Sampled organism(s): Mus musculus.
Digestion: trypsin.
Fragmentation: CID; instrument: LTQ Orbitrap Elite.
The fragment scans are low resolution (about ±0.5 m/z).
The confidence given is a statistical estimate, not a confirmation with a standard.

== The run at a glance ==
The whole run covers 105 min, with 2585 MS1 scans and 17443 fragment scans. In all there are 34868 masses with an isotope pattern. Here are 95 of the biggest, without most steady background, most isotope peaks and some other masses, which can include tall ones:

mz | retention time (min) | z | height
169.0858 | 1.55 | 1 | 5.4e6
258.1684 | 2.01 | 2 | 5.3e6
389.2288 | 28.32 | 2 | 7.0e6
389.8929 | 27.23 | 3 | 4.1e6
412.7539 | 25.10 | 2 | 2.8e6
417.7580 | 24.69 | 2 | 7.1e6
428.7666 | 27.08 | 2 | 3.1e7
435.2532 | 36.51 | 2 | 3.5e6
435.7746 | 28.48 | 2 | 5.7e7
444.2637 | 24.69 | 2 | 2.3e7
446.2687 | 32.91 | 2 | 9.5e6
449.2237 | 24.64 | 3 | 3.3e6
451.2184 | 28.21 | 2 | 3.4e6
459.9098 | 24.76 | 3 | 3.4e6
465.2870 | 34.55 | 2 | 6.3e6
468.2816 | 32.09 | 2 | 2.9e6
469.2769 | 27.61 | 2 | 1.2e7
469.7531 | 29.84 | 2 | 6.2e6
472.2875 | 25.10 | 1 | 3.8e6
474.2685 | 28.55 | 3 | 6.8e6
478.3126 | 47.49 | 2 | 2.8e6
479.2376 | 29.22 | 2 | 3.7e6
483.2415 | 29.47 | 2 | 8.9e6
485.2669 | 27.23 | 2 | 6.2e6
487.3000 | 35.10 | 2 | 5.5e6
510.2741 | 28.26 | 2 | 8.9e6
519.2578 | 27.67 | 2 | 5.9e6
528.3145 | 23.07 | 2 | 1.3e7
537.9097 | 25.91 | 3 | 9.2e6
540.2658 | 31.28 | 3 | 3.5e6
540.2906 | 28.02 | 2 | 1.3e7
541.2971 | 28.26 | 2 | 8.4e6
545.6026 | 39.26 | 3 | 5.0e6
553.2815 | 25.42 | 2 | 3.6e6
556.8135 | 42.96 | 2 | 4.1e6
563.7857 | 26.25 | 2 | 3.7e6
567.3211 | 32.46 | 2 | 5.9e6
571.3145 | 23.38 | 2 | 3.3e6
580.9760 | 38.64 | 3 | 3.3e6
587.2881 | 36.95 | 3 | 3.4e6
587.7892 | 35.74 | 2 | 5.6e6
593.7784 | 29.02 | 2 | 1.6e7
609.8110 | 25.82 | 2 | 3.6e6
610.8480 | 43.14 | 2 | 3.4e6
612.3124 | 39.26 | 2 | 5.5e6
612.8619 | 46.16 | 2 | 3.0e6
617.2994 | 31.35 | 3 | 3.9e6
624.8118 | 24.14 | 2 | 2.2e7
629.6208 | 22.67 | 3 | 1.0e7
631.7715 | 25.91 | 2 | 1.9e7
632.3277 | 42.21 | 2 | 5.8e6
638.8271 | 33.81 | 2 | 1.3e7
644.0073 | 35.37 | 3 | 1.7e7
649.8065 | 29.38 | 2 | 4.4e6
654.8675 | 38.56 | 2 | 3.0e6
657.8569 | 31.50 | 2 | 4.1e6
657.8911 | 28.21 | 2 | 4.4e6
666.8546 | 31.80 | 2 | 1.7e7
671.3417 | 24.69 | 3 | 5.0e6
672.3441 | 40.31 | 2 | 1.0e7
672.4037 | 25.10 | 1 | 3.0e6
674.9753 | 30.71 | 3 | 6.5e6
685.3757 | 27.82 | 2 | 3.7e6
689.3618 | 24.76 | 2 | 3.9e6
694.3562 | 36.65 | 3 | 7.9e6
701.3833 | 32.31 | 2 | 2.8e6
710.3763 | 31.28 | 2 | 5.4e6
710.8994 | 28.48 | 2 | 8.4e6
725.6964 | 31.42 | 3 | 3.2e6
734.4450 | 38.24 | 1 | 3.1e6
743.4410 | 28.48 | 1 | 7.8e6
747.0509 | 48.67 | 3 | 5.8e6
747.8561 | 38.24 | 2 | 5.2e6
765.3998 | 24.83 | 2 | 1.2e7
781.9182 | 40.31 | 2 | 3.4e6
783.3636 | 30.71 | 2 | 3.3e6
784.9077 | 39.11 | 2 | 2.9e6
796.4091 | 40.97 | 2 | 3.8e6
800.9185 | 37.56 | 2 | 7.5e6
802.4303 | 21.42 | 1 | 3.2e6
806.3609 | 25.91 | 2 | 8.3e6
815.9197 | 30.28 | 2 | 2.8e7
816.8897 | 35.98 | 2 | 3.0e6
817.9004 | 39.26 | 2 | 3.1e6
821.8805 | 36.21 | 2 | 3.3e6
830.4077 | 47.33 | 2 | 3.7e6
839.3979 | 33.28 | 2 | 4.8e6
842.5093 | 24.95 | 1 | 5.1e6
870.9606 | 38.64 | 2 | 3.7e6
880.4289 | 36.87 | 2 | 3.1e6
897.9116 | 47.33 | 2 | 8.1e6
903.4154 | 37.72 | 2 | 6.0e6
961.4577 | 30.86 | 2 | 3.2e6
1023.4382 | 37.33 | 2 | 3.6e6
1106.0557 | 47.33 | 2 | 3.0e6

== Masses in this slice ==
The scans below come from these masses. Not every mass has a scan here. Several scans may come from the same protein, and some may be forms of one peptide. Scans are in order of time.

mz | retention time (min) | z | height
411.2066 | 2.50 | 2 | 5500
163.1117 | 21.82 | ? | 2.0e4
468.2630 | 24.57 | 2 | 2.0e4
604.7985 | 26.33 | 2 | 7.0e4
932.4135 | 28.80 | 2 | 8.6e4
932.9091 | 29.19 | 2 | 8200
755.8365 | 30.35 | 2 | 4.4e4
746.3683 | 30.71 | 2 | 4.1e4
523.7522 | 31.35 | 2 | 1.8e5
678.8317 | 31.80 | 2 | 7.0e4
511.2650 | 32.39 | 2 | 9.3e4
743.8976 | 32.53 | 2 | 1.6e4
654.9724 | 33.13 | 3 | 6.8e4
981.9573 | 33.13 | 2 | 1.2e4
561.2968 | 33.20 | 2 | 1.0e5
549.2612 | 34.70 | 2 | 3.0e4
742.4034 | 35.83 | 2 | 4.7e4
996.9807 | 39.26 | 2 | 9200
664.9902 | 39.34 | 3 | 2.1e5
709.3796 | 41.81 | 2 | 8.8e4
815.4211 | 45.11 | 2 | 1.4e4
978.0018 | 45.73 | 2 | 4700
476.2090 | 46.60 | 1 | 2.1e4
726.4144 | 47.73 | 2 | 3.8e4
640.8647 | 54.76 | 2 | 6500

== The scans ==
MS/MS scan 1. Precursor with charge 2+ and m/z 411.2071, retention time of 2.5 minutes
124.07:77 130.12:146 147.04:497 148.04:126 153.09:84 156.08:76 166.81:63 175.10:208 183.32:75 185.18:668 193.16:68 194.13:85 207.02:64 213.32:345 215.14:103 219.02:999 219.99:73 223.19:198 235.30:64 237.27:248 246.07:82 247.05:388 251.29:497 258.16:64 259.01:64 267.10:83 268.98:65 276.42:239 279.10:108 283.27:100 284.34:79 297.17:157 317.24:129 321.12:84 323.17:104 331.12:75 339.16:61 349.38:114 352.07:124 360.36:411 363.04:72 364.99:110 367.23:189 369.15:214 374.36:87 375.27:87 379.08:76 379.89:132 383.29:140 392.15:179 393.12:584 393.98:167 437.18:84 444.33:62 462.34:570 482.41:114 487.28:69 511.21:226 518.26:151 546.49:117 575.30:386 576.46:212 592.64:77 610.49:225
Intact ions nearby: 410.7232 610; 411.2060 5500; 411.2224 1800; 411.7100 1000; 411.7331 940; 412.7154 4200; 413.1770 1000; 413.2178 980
Labelled peaks:
mz,ion
147.04,y1+ +K
462.34,y4+ +GEE
575.30,y5+ +I
247.05,b2+ +M[Oxidation]V
360.36,b3+ +I
546.49,b5+ +GE
258.16,y2-H2O+
444.33,y4-H2O+
219.02,a2+
Peptide: M[Oxidation]VIGEEK [85%]
Protein: Phosphatidate cytidylyltransferase, mitochondrial (Tamm41, Q3TUH1)

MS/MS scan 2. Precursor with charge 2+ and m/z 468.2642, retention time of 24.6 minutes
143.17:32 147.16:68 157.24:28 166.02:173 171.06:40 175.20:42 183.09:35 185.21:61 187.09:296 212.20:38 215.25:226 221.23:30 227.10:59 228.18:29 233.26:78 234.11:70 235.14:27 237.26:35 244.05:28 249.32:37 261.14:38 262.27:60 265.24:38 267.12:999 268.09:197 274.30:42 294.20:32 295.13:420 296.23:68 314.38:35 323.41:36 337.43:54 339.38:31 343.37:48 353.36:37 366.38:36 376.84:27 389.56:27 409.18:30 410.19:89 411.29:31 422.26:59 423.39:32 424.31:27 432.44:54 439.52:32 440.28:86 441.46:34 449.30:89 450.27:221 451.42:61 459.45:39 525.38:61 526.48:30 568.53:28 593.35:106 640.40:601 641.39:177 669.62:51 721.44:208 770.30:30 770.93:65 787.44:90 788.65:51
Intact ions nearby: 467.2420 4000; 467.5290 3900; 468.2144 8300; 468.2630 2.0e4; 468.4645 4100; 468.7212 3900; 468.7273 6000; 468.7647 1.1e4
Labelled peaks:
mz,ion
166.02,y1+ +F
267.12,y2+ +T
593.35,y5+ +PQT
721.44,y6+ +K
215.25,b2+ +TL
343.37,b3+ +K
440.28,b4+ +P
568.53,b5+ +Q
422.26,b4-H2O+
187.09,a2+
441.46,b4+ 13C
Peptide: TLKPQTTF [98%]
Protein: Serine (or cysteine) peptidase inhibitor, clade A (alpha-1 antiproteinase, antitrypsin), member 16 (Serpina16, D3Z660)

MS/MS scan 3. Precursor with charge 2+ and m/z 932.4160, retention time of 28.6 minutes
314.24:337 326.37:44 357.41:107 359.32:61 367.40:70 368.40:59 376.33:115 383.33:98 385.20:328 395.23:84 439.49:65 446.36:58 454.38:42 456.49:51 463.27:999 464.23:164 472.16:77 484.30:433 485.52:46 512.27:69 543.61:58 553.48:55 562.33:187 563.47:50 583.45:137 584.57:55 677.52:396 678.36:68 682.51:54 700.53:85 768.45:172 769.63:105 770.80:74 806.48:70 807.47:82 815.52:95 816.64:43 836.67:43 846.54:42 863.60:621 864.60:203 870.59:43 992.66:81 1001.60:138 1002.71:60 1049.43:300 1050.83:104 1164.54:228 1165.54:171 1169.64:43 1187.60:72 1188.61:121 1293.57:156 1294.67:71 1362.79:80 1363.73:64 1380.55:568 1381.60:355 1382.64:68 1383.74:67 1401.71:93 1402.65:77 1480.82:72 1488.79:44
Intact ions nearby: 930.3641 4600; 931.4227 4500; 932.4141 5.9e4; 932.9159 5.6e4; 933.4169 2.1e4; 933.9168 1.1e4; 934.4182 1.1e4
Labelled peaks:
mz,ion
376.33,y3+ +NSR
463.27,y4+ +S
562.33,y5+ +V
677.52,y6+ +D
806.48,y7+ +E
863.60,y8+ +G
992.66,y9+ +E
1049.43,y10+ +G
1164.54,y11+ +D
1293.57,y12+ +E
1380.55,y13+ +S
314.24,b3+ +AEL
385.20,b4+ +A
484.30,b5+ +V
700.53,b7+ +SE
815.52,b8+ +D
1001.60,b10+ +GE
1187.60,b12+ +GE
1401.71,b14+ +DV
1488.79,b15+ +S
359.32,y3-NH3+
446.36,y4-NH3+
846.54,y8-NH3+
367.40,b4-H2O+
553.48,b6-H2O+
682.51,b7-H2O+
1169.64,b12-H2O+
357.41,a4+
456.49,a5+
464.23,y4+ 13C
563.47,y5+ 13C
678.36,y6+ 13C
816.64,b8+ 13C
864.60,y8+ 13C
1002.71,b10+ 13C
1165.54,y11+ 13C
1294.67,y12+ 13C
1381.60,y13+ 13C
1402.65,b14+ 13C
Peptide: AELAVSEDGEGEDVSNSR [99%]
Protein: Serine (or cysteine) peptidase inhibitor, clade A (alpha-1 antiproteinase, antitrypsin), member 16 (Serpina16, D3Z660)

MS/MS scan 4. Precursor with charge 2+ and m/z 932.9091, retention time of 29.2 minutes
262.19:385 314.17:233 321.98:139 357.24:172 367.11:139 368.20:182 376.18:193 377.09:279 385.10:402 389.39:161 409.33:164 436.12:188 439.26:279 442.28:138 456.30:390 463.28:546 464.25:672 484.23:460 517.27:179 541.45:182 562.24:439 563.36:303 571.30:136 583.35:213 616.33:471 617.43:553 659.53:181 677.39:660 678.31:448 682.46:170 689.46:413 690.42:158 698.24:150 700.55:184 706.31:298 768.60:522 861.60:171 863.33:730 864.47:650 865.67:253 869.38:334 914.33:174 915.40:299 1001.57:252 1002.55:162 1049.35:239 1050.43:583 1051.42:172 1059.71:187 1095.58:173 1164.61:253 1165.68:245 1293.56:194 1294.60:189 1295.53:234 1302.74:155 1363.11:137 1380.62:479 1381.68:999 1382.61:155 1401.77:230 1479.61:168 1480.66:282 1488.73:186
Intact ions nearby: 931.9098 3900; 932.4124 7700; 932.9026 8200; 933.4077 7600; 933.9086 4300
Against scan 3, this peptide measures about 0.99 Da heavier. Shared peaks include that scan's b3+, b4+, b5+, b10+, b14+ and b15+.
Labelled peaks:
mz,ion
262.19,y2+ +SR
377.09,y3+ +N[Deamidated]
464.25,y4+ +S
563.36,y5+ +V
1050.43,y10+
583.35,y11++ +D
1381.68,y13+ +SE
1480.66,y14+ +V
314.17,b3+ +AEL
385.10,b4+ +A
484.23,b5+ +V
571.30,b6+ +S
1001.57,b10+
1401.77,b14+
1488.73,b15+ +S
357.24,a4+
456.30,a5+
682.46,b7-H2O+ or y13-H2O++
1002.55,b10+ 13C
1051.42,y10+ 13C
1382.61,y13+ 13C
Peptide: AELAVSEDGEGEDVSN[Deamidated]SR [85%]; else AELAVSEDGEGEDVSNSR selected as M+1 [10%]
The extra dalton could be deamidation or an isotope peak.
Protein: Serine (or cysteine) peptidase inhibitor, clade A (alpha-1 antiproteinase, antitrypsin), member 16 (Serpina16, D3Z660)

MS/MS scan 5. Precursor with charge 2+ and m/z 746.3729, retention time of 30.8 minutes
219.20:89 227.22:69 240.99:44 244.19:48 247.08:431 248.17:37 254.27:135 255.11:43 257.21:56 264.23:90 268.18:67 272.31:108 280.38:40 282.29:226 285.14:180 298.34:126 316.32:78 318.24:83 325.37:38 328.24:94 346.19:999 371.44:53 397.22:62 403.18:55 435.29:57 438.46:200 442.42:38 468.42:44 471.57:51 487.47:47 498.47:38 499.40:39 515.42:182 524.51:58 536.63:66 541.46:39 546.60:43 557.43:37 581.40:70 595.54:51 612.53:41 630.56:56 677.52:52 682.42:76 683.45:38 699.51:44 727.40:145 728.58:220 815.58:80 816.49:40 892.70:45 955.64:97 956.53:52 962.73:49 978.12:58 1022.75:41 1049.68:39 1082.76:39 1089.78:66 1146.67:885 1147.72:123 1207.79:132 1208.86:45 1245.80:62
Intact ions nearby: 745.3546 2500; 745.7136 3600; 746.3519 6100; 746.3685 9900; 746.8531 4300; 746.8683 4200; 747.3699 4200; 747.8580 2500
Labelled peaks:
mz,ion
403.18,y3+ +IDR
630.56,y5+ +QV
815.58,y7+ +AN
1049.68,y9+ +SM[Oxidation]
1146.67,y10+ +P
1245.80,y11+ +V
247.08,b2+ +M[Oxidation]V
346.19,b3+ +V
677.52,b6+ +PSM[Oxidation]
272.31,y2-H2O+
612.53,y5-H2O+
727.40,y6-NH3+
328.24,b3-H2O+
219.20,a2+
318.24,a3+
816.49,y7+ 13C
1147.72,y10+ 13C
Peptide: M[Oxidation]VVPSM[Oxidation]ANQVIDR [90%]
Protein: Acyl-Coenzyme A dehydrogenase family, member 12 (Acad12, D3Z7X0)

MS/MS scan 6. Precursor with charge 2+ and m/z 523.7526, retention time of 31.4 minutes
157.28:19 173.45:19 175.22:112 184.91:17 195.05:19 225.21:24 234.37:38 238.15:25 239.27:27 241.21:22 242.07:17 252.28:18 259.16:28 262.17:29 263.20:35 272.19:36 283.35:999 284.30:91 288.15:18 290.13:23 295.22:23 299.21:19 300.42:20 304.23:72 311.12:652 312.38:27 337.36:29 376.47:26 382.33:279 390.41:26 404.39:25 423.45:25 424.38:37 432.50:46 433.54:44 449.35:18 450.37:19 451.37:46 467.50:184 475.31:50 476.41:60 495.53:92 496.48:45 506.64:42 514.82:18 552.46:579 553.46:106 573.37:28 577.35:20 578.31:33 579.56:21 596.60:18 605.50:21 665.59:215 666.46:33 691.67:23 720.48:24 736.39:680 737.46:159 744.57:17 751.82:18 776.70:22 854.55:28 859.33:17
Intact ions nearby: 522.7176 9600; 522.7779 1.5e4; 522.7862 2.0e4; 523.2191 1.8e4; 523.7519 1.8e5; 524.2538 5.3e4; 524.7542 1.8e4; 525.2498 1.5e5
Labelled peaks:
mz,ion
175.22,y1+ +R
304.23,y2+ +E
736.39,y6+
404.39,y7++ +A
311.12,b3+ +[Gln->pyro-Glu]-QKA
382.33,b4+ +A
854.55,b8-H2O+
283.35,a3+
737.46,y6+ 13C
Peptide: [Gln->pyro-Glu]-QKAATMEER [30%]
Protein: Tonsoku-like protein (Tonsl, Q6NZL6), if the peptide is right

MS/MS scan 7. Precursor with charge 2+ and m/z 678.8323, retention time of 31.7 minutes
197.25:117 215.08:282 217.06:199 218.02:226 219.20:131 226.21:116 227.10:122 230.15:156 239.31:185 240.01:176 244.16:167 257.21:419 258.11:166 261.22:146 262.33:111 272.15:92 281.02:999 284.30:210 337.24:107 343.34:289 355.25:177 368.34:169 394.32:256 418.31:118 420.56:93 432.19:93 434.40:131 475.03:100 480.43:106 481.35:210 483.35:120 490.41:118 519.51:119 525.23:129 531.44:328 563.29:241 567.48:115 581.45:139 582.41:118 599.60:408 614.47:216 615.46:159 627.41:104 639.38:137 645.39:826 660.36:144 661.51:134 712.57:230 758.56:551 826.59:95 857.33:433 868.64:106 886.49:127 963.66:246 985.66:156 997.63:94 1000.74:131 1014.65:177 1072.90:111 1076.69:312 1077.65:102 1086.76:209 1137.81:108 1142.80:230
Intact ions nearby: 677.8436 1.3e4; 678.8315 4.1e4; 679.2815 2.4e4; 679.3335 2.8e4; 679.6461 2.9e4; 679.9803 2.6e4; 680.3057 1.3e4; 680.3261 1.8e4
Labelled peaks:
mz,ion
394.32,y3+ +IM[Oxidation]D
531.44,y4+ +H
645.39,y5+ +N
758.56,y6+ +I
886.49,y7+ +Q
1014.65,y8+ +Q
1142.80,y9+ +Q
343.34,b3+ +TLQ
599.60,b5+ +QQ
712.57,b6+ +I
826.59,b7+ +N
963.66,b8+ +H
1076.69,b9+ +I
627.41,y5-H2O+
997.63,y8-NH3+
197.25,b2-H2O+
581.45,b5-H2O+
1077.65,b9+ 13C
Peptide: TLQQQINHIM[Oxidation]D [99%]
Protein: Phosphatidate cytidylyltransferase, mitochondrial (Tamm41, Q3TUH1)

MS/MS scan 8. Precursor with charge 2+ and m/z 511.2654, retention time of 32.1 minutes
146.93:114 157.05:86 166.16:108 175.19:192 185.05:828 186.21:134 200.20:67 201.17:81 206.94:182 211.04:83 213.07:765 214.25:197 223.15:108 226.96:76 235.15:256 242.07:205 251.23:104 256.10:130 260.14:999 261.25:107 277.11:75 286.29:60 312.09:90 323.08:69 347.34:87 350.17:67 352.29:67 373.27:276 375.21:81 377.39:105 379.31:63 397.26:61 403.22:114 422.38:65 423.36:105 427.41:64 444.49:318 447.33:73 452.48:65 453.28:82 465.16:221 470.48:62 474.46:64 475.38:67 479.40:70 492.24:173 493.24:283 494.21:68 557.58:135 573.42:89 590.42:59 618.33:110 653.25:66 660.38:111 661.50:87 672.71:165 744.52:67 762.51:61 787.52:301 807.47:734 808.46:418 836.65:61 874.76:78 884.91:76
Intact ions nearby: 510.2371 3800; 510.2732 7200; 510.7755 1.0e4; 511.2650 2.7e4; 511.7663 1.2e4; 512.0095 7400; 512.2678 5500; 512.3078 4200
Labelled peaks:
mz,ion
146.93,y1+ +K
260.14,y2+ +L
373.27,y3+ +I
444.49,y4+ +A
557.58,y5+ +I
672.71,y6+ +D
787.52,y7+ +D
235.15,b2+ +M[Oxidation]S
350.17,b3+ +D
465.16,b4+ +D
762.51,b7+ +IAI
427.41,y4-NH3+
447.33,b4-H2O+
744.52,b7-H2O+
206.94,a2+
Peptide: M[Oxidation]SDDIAILK [99%]
Protein: Serine protease 46 (Prss46, Q5M8S2)

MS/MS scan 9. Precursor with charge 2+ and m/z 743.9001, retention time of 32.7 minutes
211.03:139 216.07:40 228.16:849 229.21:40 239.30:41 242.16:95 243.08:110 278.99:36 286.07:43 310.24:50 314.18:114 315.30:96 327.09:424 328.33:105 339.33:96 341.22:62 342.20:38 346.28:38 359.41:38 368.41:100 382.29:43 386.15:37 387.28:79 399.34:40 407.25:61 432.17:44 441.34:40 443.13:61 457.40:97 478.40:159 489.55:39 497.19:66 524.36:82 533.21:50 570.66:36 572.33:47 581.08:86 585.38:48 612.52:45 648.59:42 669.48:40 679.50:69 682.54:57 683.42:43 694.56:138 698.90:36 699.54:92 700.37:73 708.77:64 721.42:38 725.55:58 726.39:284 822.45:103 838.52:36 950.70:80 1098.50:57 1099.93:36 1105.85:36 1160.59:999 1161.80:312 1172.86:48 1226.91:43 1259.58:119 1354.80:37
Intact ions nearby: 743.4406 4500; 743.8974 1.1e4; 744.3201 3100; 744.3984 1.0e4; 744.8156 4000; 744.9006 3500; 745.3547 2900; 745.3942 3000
Labelled peaks:
mz,ion
478.40,y4+
822.45,y7+ +QSE
950.70,y8+ +Q
1160.59,y10+ +PI
581.08,y10++
1259.58,y11+ +V
228.16,b2+ +VQ
327.09,b3+ +V
211.03,b2-NH3+
310.24,b3-NH3+
407.25,b4-NH3+
694.56,y6+ or y12++
Peptide: VQVPIQQSEYPAK [99%]
Protein: Actin-like 11 (Actl11, Q9D5V1)

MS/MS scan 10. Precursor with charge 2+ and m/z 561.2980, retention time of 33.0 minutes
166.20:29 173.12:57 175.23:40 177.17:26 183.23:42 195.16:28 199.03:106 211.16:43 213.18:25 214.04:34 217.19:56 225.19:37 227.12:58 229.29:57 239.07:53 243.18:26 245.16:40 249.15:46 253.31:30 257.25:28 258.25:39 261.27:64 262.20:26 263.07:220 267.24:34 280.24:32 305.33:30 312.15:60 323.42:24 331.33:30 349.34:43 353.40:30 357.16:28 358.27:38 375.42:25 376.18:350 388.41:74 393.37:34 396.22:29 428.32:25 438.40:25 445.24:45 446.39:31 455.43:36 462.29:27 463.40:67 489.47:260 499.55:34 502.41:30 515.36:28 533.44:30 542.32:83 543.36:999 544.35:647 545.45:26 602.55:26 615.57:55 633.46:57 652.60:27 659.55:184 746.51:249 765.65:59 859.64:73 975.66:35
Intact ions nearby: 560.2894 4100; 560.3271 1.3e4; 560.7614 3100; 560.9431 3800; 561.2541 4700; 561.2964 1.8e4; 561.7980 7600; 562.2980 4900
Labelled peaks:
mz,ion
388.41,y3+ +LQK
489.47,y4+ +T
602.55,y5+ +I
659.55,y6+ +G
746.51,y7+ +S
859.64,y8+ +L
263.07,b2+ +M[Oxidation]D
376.18,b3+ +L
463.40,b4+ +S
633.46,b6+ +GI
975.66,b9+ +TLQ
257.25,y2-H2O+
258.25,y2-NH3+
245.16,b2-H2O+
358.27,b3-H2O+
445.24,b4-H2O+
502.41,b5-H2O+
Peptide: M[Oxidation]DLSGITLQK [99%]
Protein: Serine (or cysteine) peptidase inhibitor, clade A (alpha-1 antiproteinase, antitrypsin), member 16 (Serpina16, D3Z660)

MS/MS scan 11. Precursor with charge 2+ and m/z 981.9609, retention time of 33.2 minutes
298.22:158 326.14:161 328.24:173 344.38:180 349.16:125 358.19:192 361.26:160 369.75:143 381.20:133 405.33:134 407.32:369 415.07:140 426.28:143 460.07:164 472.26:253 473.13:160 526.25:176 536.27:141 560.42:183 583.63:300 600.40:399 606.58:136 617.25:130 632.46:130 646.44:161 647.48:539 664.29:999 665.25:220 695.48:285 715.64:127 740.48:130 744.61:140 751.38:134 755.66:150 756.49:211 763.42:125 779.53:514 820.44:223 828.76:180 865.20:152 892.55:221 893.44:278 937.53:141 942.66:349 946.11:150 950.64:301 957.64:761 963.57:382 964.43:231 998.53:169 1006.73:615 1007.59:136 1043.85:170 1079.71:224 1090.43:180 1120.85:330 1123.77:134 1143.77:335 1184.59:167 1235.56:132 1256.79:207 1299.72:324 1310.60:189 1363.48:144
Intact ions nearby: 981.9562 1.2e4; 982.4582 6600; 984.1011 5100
Labelled peaks:
mz,ion
407.32,y3+ +M[Oxidation]LK
536.27,y4+ +E
664.29,y5+ +Q
779.53,y6+ +D
892.55,y7+ +I
1006.73,y8+ +N
1143.77,y9+ +H
1256.79,y10+ +L
560.42,b5+
820.44,b7+ +M[Oxidation]L
957.64,b8+ +H
1184.59,b10+ +NI
1299.72,b11+ +D
646.44,y5-H2O+
647.48,y5-NH3+
472.26,b4-NH3+
665.25,y5+ 13C
1007.59,y8+ 13C
Peptide: YNNPAM[Oxidation]LHNIDQEM[Oxidation]LK [99%]
Protein: COP9 signalosome complex subunit 3 (Cops3, O88543)

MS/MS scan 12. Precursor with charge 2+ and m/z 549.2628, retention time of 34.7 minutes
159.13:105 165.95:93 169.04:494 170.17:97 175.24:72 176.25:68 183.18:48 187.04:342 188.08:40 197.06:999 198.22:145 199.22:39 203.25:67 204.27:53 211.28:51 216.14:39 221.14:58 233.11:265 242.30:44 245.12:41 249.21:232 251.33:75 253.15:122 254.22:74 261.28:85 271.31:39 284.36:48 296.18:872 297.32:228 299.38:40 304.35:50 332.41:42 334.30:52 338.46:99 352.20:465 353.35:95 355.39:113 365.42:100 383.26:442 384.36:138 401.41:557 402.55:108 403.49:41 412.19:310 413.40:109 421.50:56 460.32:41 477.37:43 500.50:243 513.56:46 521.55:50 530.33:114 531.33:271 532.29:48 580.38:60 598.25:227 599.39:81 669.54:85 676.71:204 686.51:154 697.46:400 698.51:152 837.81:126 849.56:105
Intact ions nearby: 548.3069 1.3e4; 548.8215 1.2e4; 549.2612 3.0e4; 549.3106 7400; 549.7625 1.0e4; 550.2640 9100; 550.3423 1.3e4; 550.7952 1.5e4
Labelled peaks:
mz,ion
175.24,y1+ +R
304.35,y2+ +E
401.41,y3+ +P
500.50,y4+ +V
686.51,y5+ +W
849.56,y6+ +Y
249.21,b2+ +[Gln->pyro-Glu]-QH
412.19,b3+ +Y
598.25,b4+ +W
697.46,b5+ +V
580.38,b4-H2O+
221.14,a2+
669.54,y5-NH3+ or a5+
159.13,imm W
402.55,y3+ 13C
599.39,b4+ 13C
698.51,b5+ 13C
Peptide: [Gln->pyro-Glu]-QHYWVPER [99%]
Protein: RNA polymerase I subunit H (Polr1has, Q8R0E5)

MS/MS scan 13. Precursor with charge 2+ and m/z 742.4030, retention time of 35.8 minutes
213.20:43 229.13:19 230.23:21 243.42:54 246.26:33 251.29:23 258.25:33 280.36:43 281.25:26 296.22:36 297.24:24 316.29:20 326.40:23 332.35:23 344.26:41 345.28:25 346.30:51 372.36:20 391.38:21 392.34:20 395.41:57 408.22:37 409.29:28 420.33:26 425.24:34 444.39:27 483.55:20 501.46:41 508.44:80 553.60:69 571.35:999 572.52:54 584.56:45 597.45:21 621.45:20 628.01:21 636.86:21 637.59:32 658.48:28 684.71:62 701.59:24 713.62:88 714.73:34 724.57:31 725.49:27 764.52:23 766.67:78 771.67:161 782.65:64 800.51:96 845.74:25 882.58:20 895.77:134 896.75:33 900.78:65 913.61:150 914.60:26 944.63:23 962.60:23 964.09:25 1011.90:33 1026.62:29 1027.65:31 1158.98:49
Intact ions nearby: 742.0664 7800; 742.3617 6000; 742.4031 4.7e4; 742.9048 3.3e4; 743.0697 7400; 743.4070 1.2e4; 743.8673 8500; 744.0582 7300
Labelled peaks:
mz,ion
346.30,y3+ +AQK
571.35,y5+ +PQ
684.71,y6+ +I
771.67,y7+ +S
900.78,y8+ +E
326.40,b3+ +IVL
584.56,b5+ +EE
713.62,b6+ +E
800.51,b7+ +S
913.61,b8+ +I
553.60,y5-H2O+
882.58,y8-H2O+
782.65,b7-H2O+
895.77,b8-H2O+
572.52,y5+ 13C
714.73,b6+ 13C
896.75,b8-H2O+ 13C
914.60,b8+ 13C
Peptide: IVLEEESIPQAQK [99%]
Protein: RNA polymerase I subunit H (Polr1has, Q8R0E5)

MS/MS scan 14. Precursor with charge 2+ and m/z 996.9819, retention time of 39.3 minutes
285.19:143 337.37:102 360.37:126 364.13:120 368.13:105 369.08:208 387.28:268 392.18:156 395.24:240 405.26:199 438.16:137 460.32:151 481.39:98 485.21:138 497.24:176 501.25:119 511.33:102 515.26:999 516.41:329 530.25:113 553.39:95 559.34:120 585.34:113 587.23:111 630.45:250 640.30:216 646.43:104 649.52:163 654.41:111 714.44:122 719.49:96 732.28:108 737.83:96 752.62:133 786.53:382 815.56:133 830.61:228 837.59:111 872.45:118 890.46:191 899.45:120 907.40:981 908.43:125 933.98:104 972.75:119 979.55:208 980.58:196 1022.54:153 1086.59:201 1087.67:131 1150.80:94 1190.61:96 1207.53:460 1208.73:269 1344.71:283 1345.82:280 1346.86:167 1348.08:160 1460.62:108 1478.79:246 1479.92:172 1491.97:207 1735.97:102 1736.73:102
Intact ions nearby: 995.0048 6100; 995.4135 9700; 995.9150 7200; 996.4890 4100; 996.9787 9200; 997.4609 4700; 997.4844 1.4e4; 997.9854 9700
Labelled peaks:
mz,ion
387.28,y3+ +LVR
515.26,y4+ +Q
630.45,y5+ +D
907.40,y7+ +NY
1022.54,y8+ +D
1150.80,y9+ +Q
1207.53,y10+ +G
1344.71,y11+ +H
1491.97,y12+ +F
1735.97,y14+ +PF
649.52,b5+
786.53,b6+ +H
1086.59,b9+ +GQD
1478.79,b12+ +NYD
890.46,y7-NH3+
1190.61,y10-NH3+
337.37,b3-H2O+
485.21,b4-NH3+
1460.62,b12-H2O+
815.56,a7+
516.41,y4+ 13C
908.43,y7+ 13C
1087.67,b9+ 13C
1208.73,y10+ 13C
1345.82,y11+ 13C
1479.92,b12+ 13C
Peptide: KEPFFHGQDNYDQLVR [99%]
Protein: Casein kinase II subunit alpha' (Csnk2a2, O54833)

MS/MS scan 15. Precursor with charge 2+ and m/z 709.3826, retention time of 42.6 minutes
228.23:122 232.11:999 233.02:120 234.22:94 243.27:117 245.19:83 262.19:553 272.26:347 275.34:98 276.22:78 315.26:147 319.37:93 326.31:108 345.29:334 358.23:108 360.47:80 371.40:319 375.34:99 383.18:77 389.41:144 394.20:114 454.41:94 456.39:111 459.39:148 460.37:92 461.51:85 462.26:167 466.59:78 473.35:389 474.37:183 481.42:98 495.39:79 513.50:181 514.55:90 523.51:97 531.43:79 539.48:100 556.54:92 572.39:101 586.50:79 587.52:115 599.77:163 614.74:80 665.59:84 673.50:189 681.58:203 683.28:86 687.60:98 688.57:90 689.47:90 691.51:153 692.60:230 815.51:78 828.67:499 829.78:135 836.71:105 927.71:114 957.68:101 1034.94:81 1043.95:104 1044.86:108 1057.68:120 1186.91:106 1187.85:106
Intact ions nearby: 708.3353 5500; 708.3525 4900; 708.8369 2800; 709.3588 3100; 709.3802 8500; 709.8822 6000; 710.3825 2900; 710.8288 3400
Labelled peaks:
mz,ion
232.11,y2+ +GR
345.29,y3+ +I
473.35,y4+ +Q
586.50,y5+ +L
828.67,y7+ +NQ
262.19,b2+ +FN
375.34,b3+ +L
462.26,b4+ +S
245.19,b2-NH3+
358.23,b3-NH3+
572.39,b5-H2O+
815.51,b7-NH3+
829.78,y7+ 13C
Peptide: FNLSQNQLQIGR [99%]
Protein: Actin-like 11 (Actl11, Q9D5V1)

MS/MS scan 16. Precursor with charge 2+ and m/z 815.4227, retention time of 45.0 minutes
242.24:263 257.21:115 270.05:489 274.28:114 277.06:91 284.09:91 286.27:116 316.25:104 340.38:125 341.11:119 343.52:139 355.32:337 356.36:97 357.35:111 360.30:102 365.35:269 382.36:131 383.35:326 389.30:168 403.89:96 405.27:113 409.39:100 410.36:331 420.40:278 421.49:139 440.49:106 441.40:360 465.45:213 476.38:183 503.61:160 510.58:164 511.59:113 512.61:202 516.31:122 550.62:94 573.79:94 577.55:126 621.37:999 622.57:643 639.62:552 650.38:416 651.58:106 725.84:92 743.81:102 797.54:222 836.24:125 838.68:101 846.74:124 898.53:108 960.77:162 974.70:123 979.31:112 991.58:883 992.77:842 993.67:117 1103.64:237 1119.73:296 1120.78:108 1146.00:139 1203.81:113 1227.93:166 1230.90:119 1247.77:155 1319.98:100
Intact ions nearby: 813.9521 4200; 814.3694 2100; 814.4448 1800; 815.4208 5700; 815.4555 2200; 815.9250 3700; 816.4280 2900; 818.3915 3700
Labelled peaks:
mz,ion
389.30,y3+ +NQK
503.61,y4+ +N
650.38,y5+ +F
797.54,y6+ +F
991.58,y8+ +PP
1119.73,y10+ +GA
1247.77,y11+ +Q
270.05,b3+ +TPA
383.35,b4+ +I
639.62,b7+ +QGA
257.21,y2-H2O+
365.35,b4-H2O+
621.37,b7-H2O+
242.24,a3+
355.32,a4+
1120.78,y10+ 13C
Peptide: TPAIQGAPPFFNNQK [99%]
Protein: Serine (or cysteine) peptidase inhibitor, clade A (alpha-1 antiproteinase, antitrypsin), member 16 (Serpina16, D3Z660)

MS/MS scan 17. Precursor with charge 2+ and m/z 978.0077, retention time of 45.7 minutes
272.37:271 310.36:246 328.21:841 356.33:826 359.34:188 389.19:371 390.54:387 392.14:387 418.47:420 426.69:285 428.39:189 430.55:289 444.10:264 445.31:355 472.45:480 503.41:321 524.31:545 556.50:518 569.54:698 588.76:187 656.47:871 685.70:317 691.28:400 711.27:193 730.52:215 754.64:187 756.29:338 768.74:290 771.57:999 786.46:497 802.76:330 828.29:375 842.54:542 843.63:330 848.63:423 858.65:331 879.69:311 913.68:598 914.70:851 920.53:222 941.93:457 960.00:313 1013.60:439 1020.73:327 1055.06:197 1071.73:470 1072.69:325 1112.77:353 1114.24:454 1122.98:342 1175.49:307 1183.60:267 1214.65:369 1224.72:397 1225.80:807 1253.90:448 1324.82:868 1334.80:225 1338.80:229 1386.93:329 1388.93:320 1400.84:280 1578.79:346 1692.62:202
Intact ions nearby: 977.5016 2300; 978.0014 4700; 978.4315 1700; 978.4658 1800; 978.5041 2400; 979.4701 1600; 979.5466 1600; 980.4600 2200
Labelled peaks:
mz,ion
272.37,y2+ +PR
359.34,y3+ +S
472.45,y4+ +I
569.54,y5+ +P
656.47,y6+ +S
771.57,y7+ +D
842.54,y8+ +A
1224.72,y12+
730.52,b6+
1013.60,b9+ +AVL
1112.77,b10+ +V
1183.60,b11+ +A
843.63,y8+ 13C
Peptide: VQPEEM[Oxidation]AVLVADSPISPR selected as M+1 [99%]
Protein: Actin-like 11 (Actl11, Q9D5V1)

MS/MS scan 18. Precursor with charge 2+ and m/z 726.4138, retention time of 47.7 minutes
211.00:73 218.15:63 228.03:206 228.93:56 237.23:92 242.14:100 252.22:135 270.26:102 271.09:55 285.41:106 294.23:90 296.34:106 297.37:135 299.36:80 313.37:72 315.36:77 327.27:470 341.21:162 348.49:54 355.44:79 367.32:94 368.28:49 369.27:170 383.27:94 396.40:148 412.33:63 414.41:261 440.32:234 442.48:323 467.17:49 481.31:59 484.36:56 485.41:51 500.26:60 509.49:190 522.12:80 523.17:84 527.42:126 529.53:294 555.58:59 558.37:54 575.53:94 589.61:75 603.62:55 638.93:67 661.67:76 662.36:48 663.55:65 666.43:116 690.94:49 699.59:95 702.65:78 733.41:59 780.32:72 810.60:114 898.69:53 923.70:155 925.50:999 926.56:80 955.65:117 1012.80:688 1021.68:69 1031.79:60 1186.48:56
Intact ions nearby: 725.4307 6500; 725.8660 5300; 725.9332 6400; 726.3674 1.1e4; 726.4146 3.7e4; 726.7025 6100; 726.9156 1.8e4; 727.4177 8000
Labelled peaks:
mz,ion
442.48,y4+
529.53,y5+ +S
699.59,y7+ +GL
925.50,y9+ +PE
1012.80,y10+ +S
327.27,b4+
440.32,b5+ +I
527.42,b6+ +S
810.60,b9+ +PEG
923.70,b10+ +L
509.49,b6-H2O+
299.36,a4+
412.33,a5+
926.56,y9+ 13C
Peptide: GGLVISPEGLSPAVR [99%]
Protein: Acyl-Coenzyme A dehydrogenase family, member 12 (Acad12, D3Z7X0)

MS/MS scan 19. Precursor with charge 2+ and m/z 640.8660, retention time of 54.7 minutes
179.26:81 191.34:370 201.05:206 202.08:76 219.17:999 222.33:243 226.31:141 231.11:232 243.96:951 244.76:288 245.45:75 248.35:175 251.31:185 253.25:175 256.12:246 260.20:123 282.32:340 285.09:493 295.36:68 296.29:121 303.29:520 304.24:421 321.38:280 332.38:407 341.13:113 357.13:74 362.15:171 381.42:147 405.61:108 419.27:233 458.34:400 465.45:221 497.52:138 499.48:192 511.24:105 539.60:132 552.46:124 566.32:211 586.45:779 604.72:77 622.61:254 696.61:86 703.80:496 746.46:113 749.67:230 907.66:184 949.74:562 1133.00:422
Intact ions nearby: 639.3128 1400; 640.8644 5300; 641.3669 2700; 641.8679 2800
Labelled peaks:
mz,ion
243.96,y2+ +PK
357.13,y3+ +L
586.45,y5+ +TQ
749.67,y6+ +Y
949.74,y8+ +SL
219.17,b2+ +FA
332.38,b3+ +L
419.27,b4+ +S
226.31,y2-H2O+
201.05,b2-H2O+
907.66,b8-NH3+
191.34,a2+
Peptide: FALSLYTQLPK [98%]
Protein: Serine (or cysteine) peptidase inhibitor, clade A (alpha-1 antiproteinase, antitrypsin), member 16 (Serpina16, D3Z660)

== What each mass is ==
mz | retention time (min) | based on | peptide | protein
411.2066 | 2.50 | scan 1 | M[Oxidation]VIGEEK | Tamm41
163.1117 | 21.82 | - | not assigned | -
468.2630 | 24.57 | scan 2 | TLKPQTTF | Serpina16
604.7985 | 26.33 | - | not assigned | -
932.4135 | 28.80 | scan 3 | AELAVSEDGEGEDVSNSR | Serpina16
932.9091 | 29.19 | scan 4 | AELAVSEDGEGEDVSN[Deamidated]SR | Serpina16
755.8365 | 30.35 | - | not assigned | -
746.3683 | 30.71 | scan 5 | M[Oxidation]VVPSM[Oxidation]ANQVIDR | Acad12
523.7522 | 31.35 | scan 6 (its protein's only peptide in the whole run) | [Gln->pyro-Glu]-QKAATMEER (only a guess) | Tonsl, if the peptide is right (rests on one peptide)
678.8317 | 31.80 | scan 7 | TLQQQINHIM[Oxidation]D | Tamm41
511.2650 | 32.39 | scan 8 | M[Oxidation]SDDIAILK | Prss46
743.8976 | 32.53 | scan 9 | VQVPIQQSEYPAK | Actl11
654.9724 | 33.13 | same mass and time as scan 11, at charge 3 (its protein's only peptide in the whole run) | YNNPAM[Oxidation]LHNIDQEM[Oxidation]LK | Cops3 (rests on one peptide)
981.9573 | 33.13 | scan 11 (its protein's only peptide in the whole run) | YNNPAM[Oxidation]LHNIDQEM[Oxidation]LK | Cops3 (rests on one peptide)
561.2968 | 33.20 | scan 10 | M[Oxidation]DLSGITLQK | Serpina16
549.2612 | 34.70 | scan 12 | [Gln->pyro-Glu]-QHYWVPER | Polr1has
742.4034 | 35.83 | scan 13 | IVLEEESIPQAQK | Polr1has
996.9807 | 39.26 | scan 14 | KEPFFHGQDNYDQLVR | Csnk2a2
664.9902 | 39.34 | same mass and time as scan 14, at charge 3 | KEPFFHGQDNYDQLVR | Csnk2a2
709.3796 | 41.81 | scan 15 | FNLSQNQLQIGR | Actl11
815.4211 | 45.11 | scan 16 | TPAIQGAPPFFNNQK | Serpina16
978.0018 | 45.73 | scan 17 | VQPEEM[Oxidation]AVLVADSPISPR selected as M+1 | Actl11
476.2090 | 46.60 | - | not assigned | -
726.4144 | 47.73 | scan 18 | GGLVISPEGLSPAVR | Acad12
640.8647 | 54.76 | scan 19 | FALSLYTQLPK | Serpina16

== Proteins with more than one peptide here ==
- Scans 1 and 7: 2 peptides of Phosphatidate cytidylyltransferase, mitochondrial (Tamm41, Q3TUH1). These scans cover residues 192-198 and 254-264 of its 337 residues.
- Scans 2, 3, 4, 10, 16 and 19: 5 peptides of Serine (or cysteine) peptidase inhibitor, clade A (alpha-1 antiproteinase, antitrypsin), member 16 (Serpina16, D3Z660). These scans cover residues 35-60, 139-146, 332-341 and 353-370 of its 418 residues.
- Scans 5 and 18: 2 peptides of Acyl-Coenzyme A dehydrogenase family, member 12 (Acad12, D3Z7X0). These scans cover residues 141-155 and 489-501 of its 555 residues.
- Scans 9, 15 and 17: 3 peptides of Actin-like 11 (Actl11, Q9D5V1). These scans cover residues 136-147, 324-336 and 939-956 of its 1207 residues.
- Scans 12 and 13: 2 peptides of RNA polymerase I subunit H (Polr1has, Q8R0E5). These scans cover residues 39-46 and 83-95 of its 213 residues.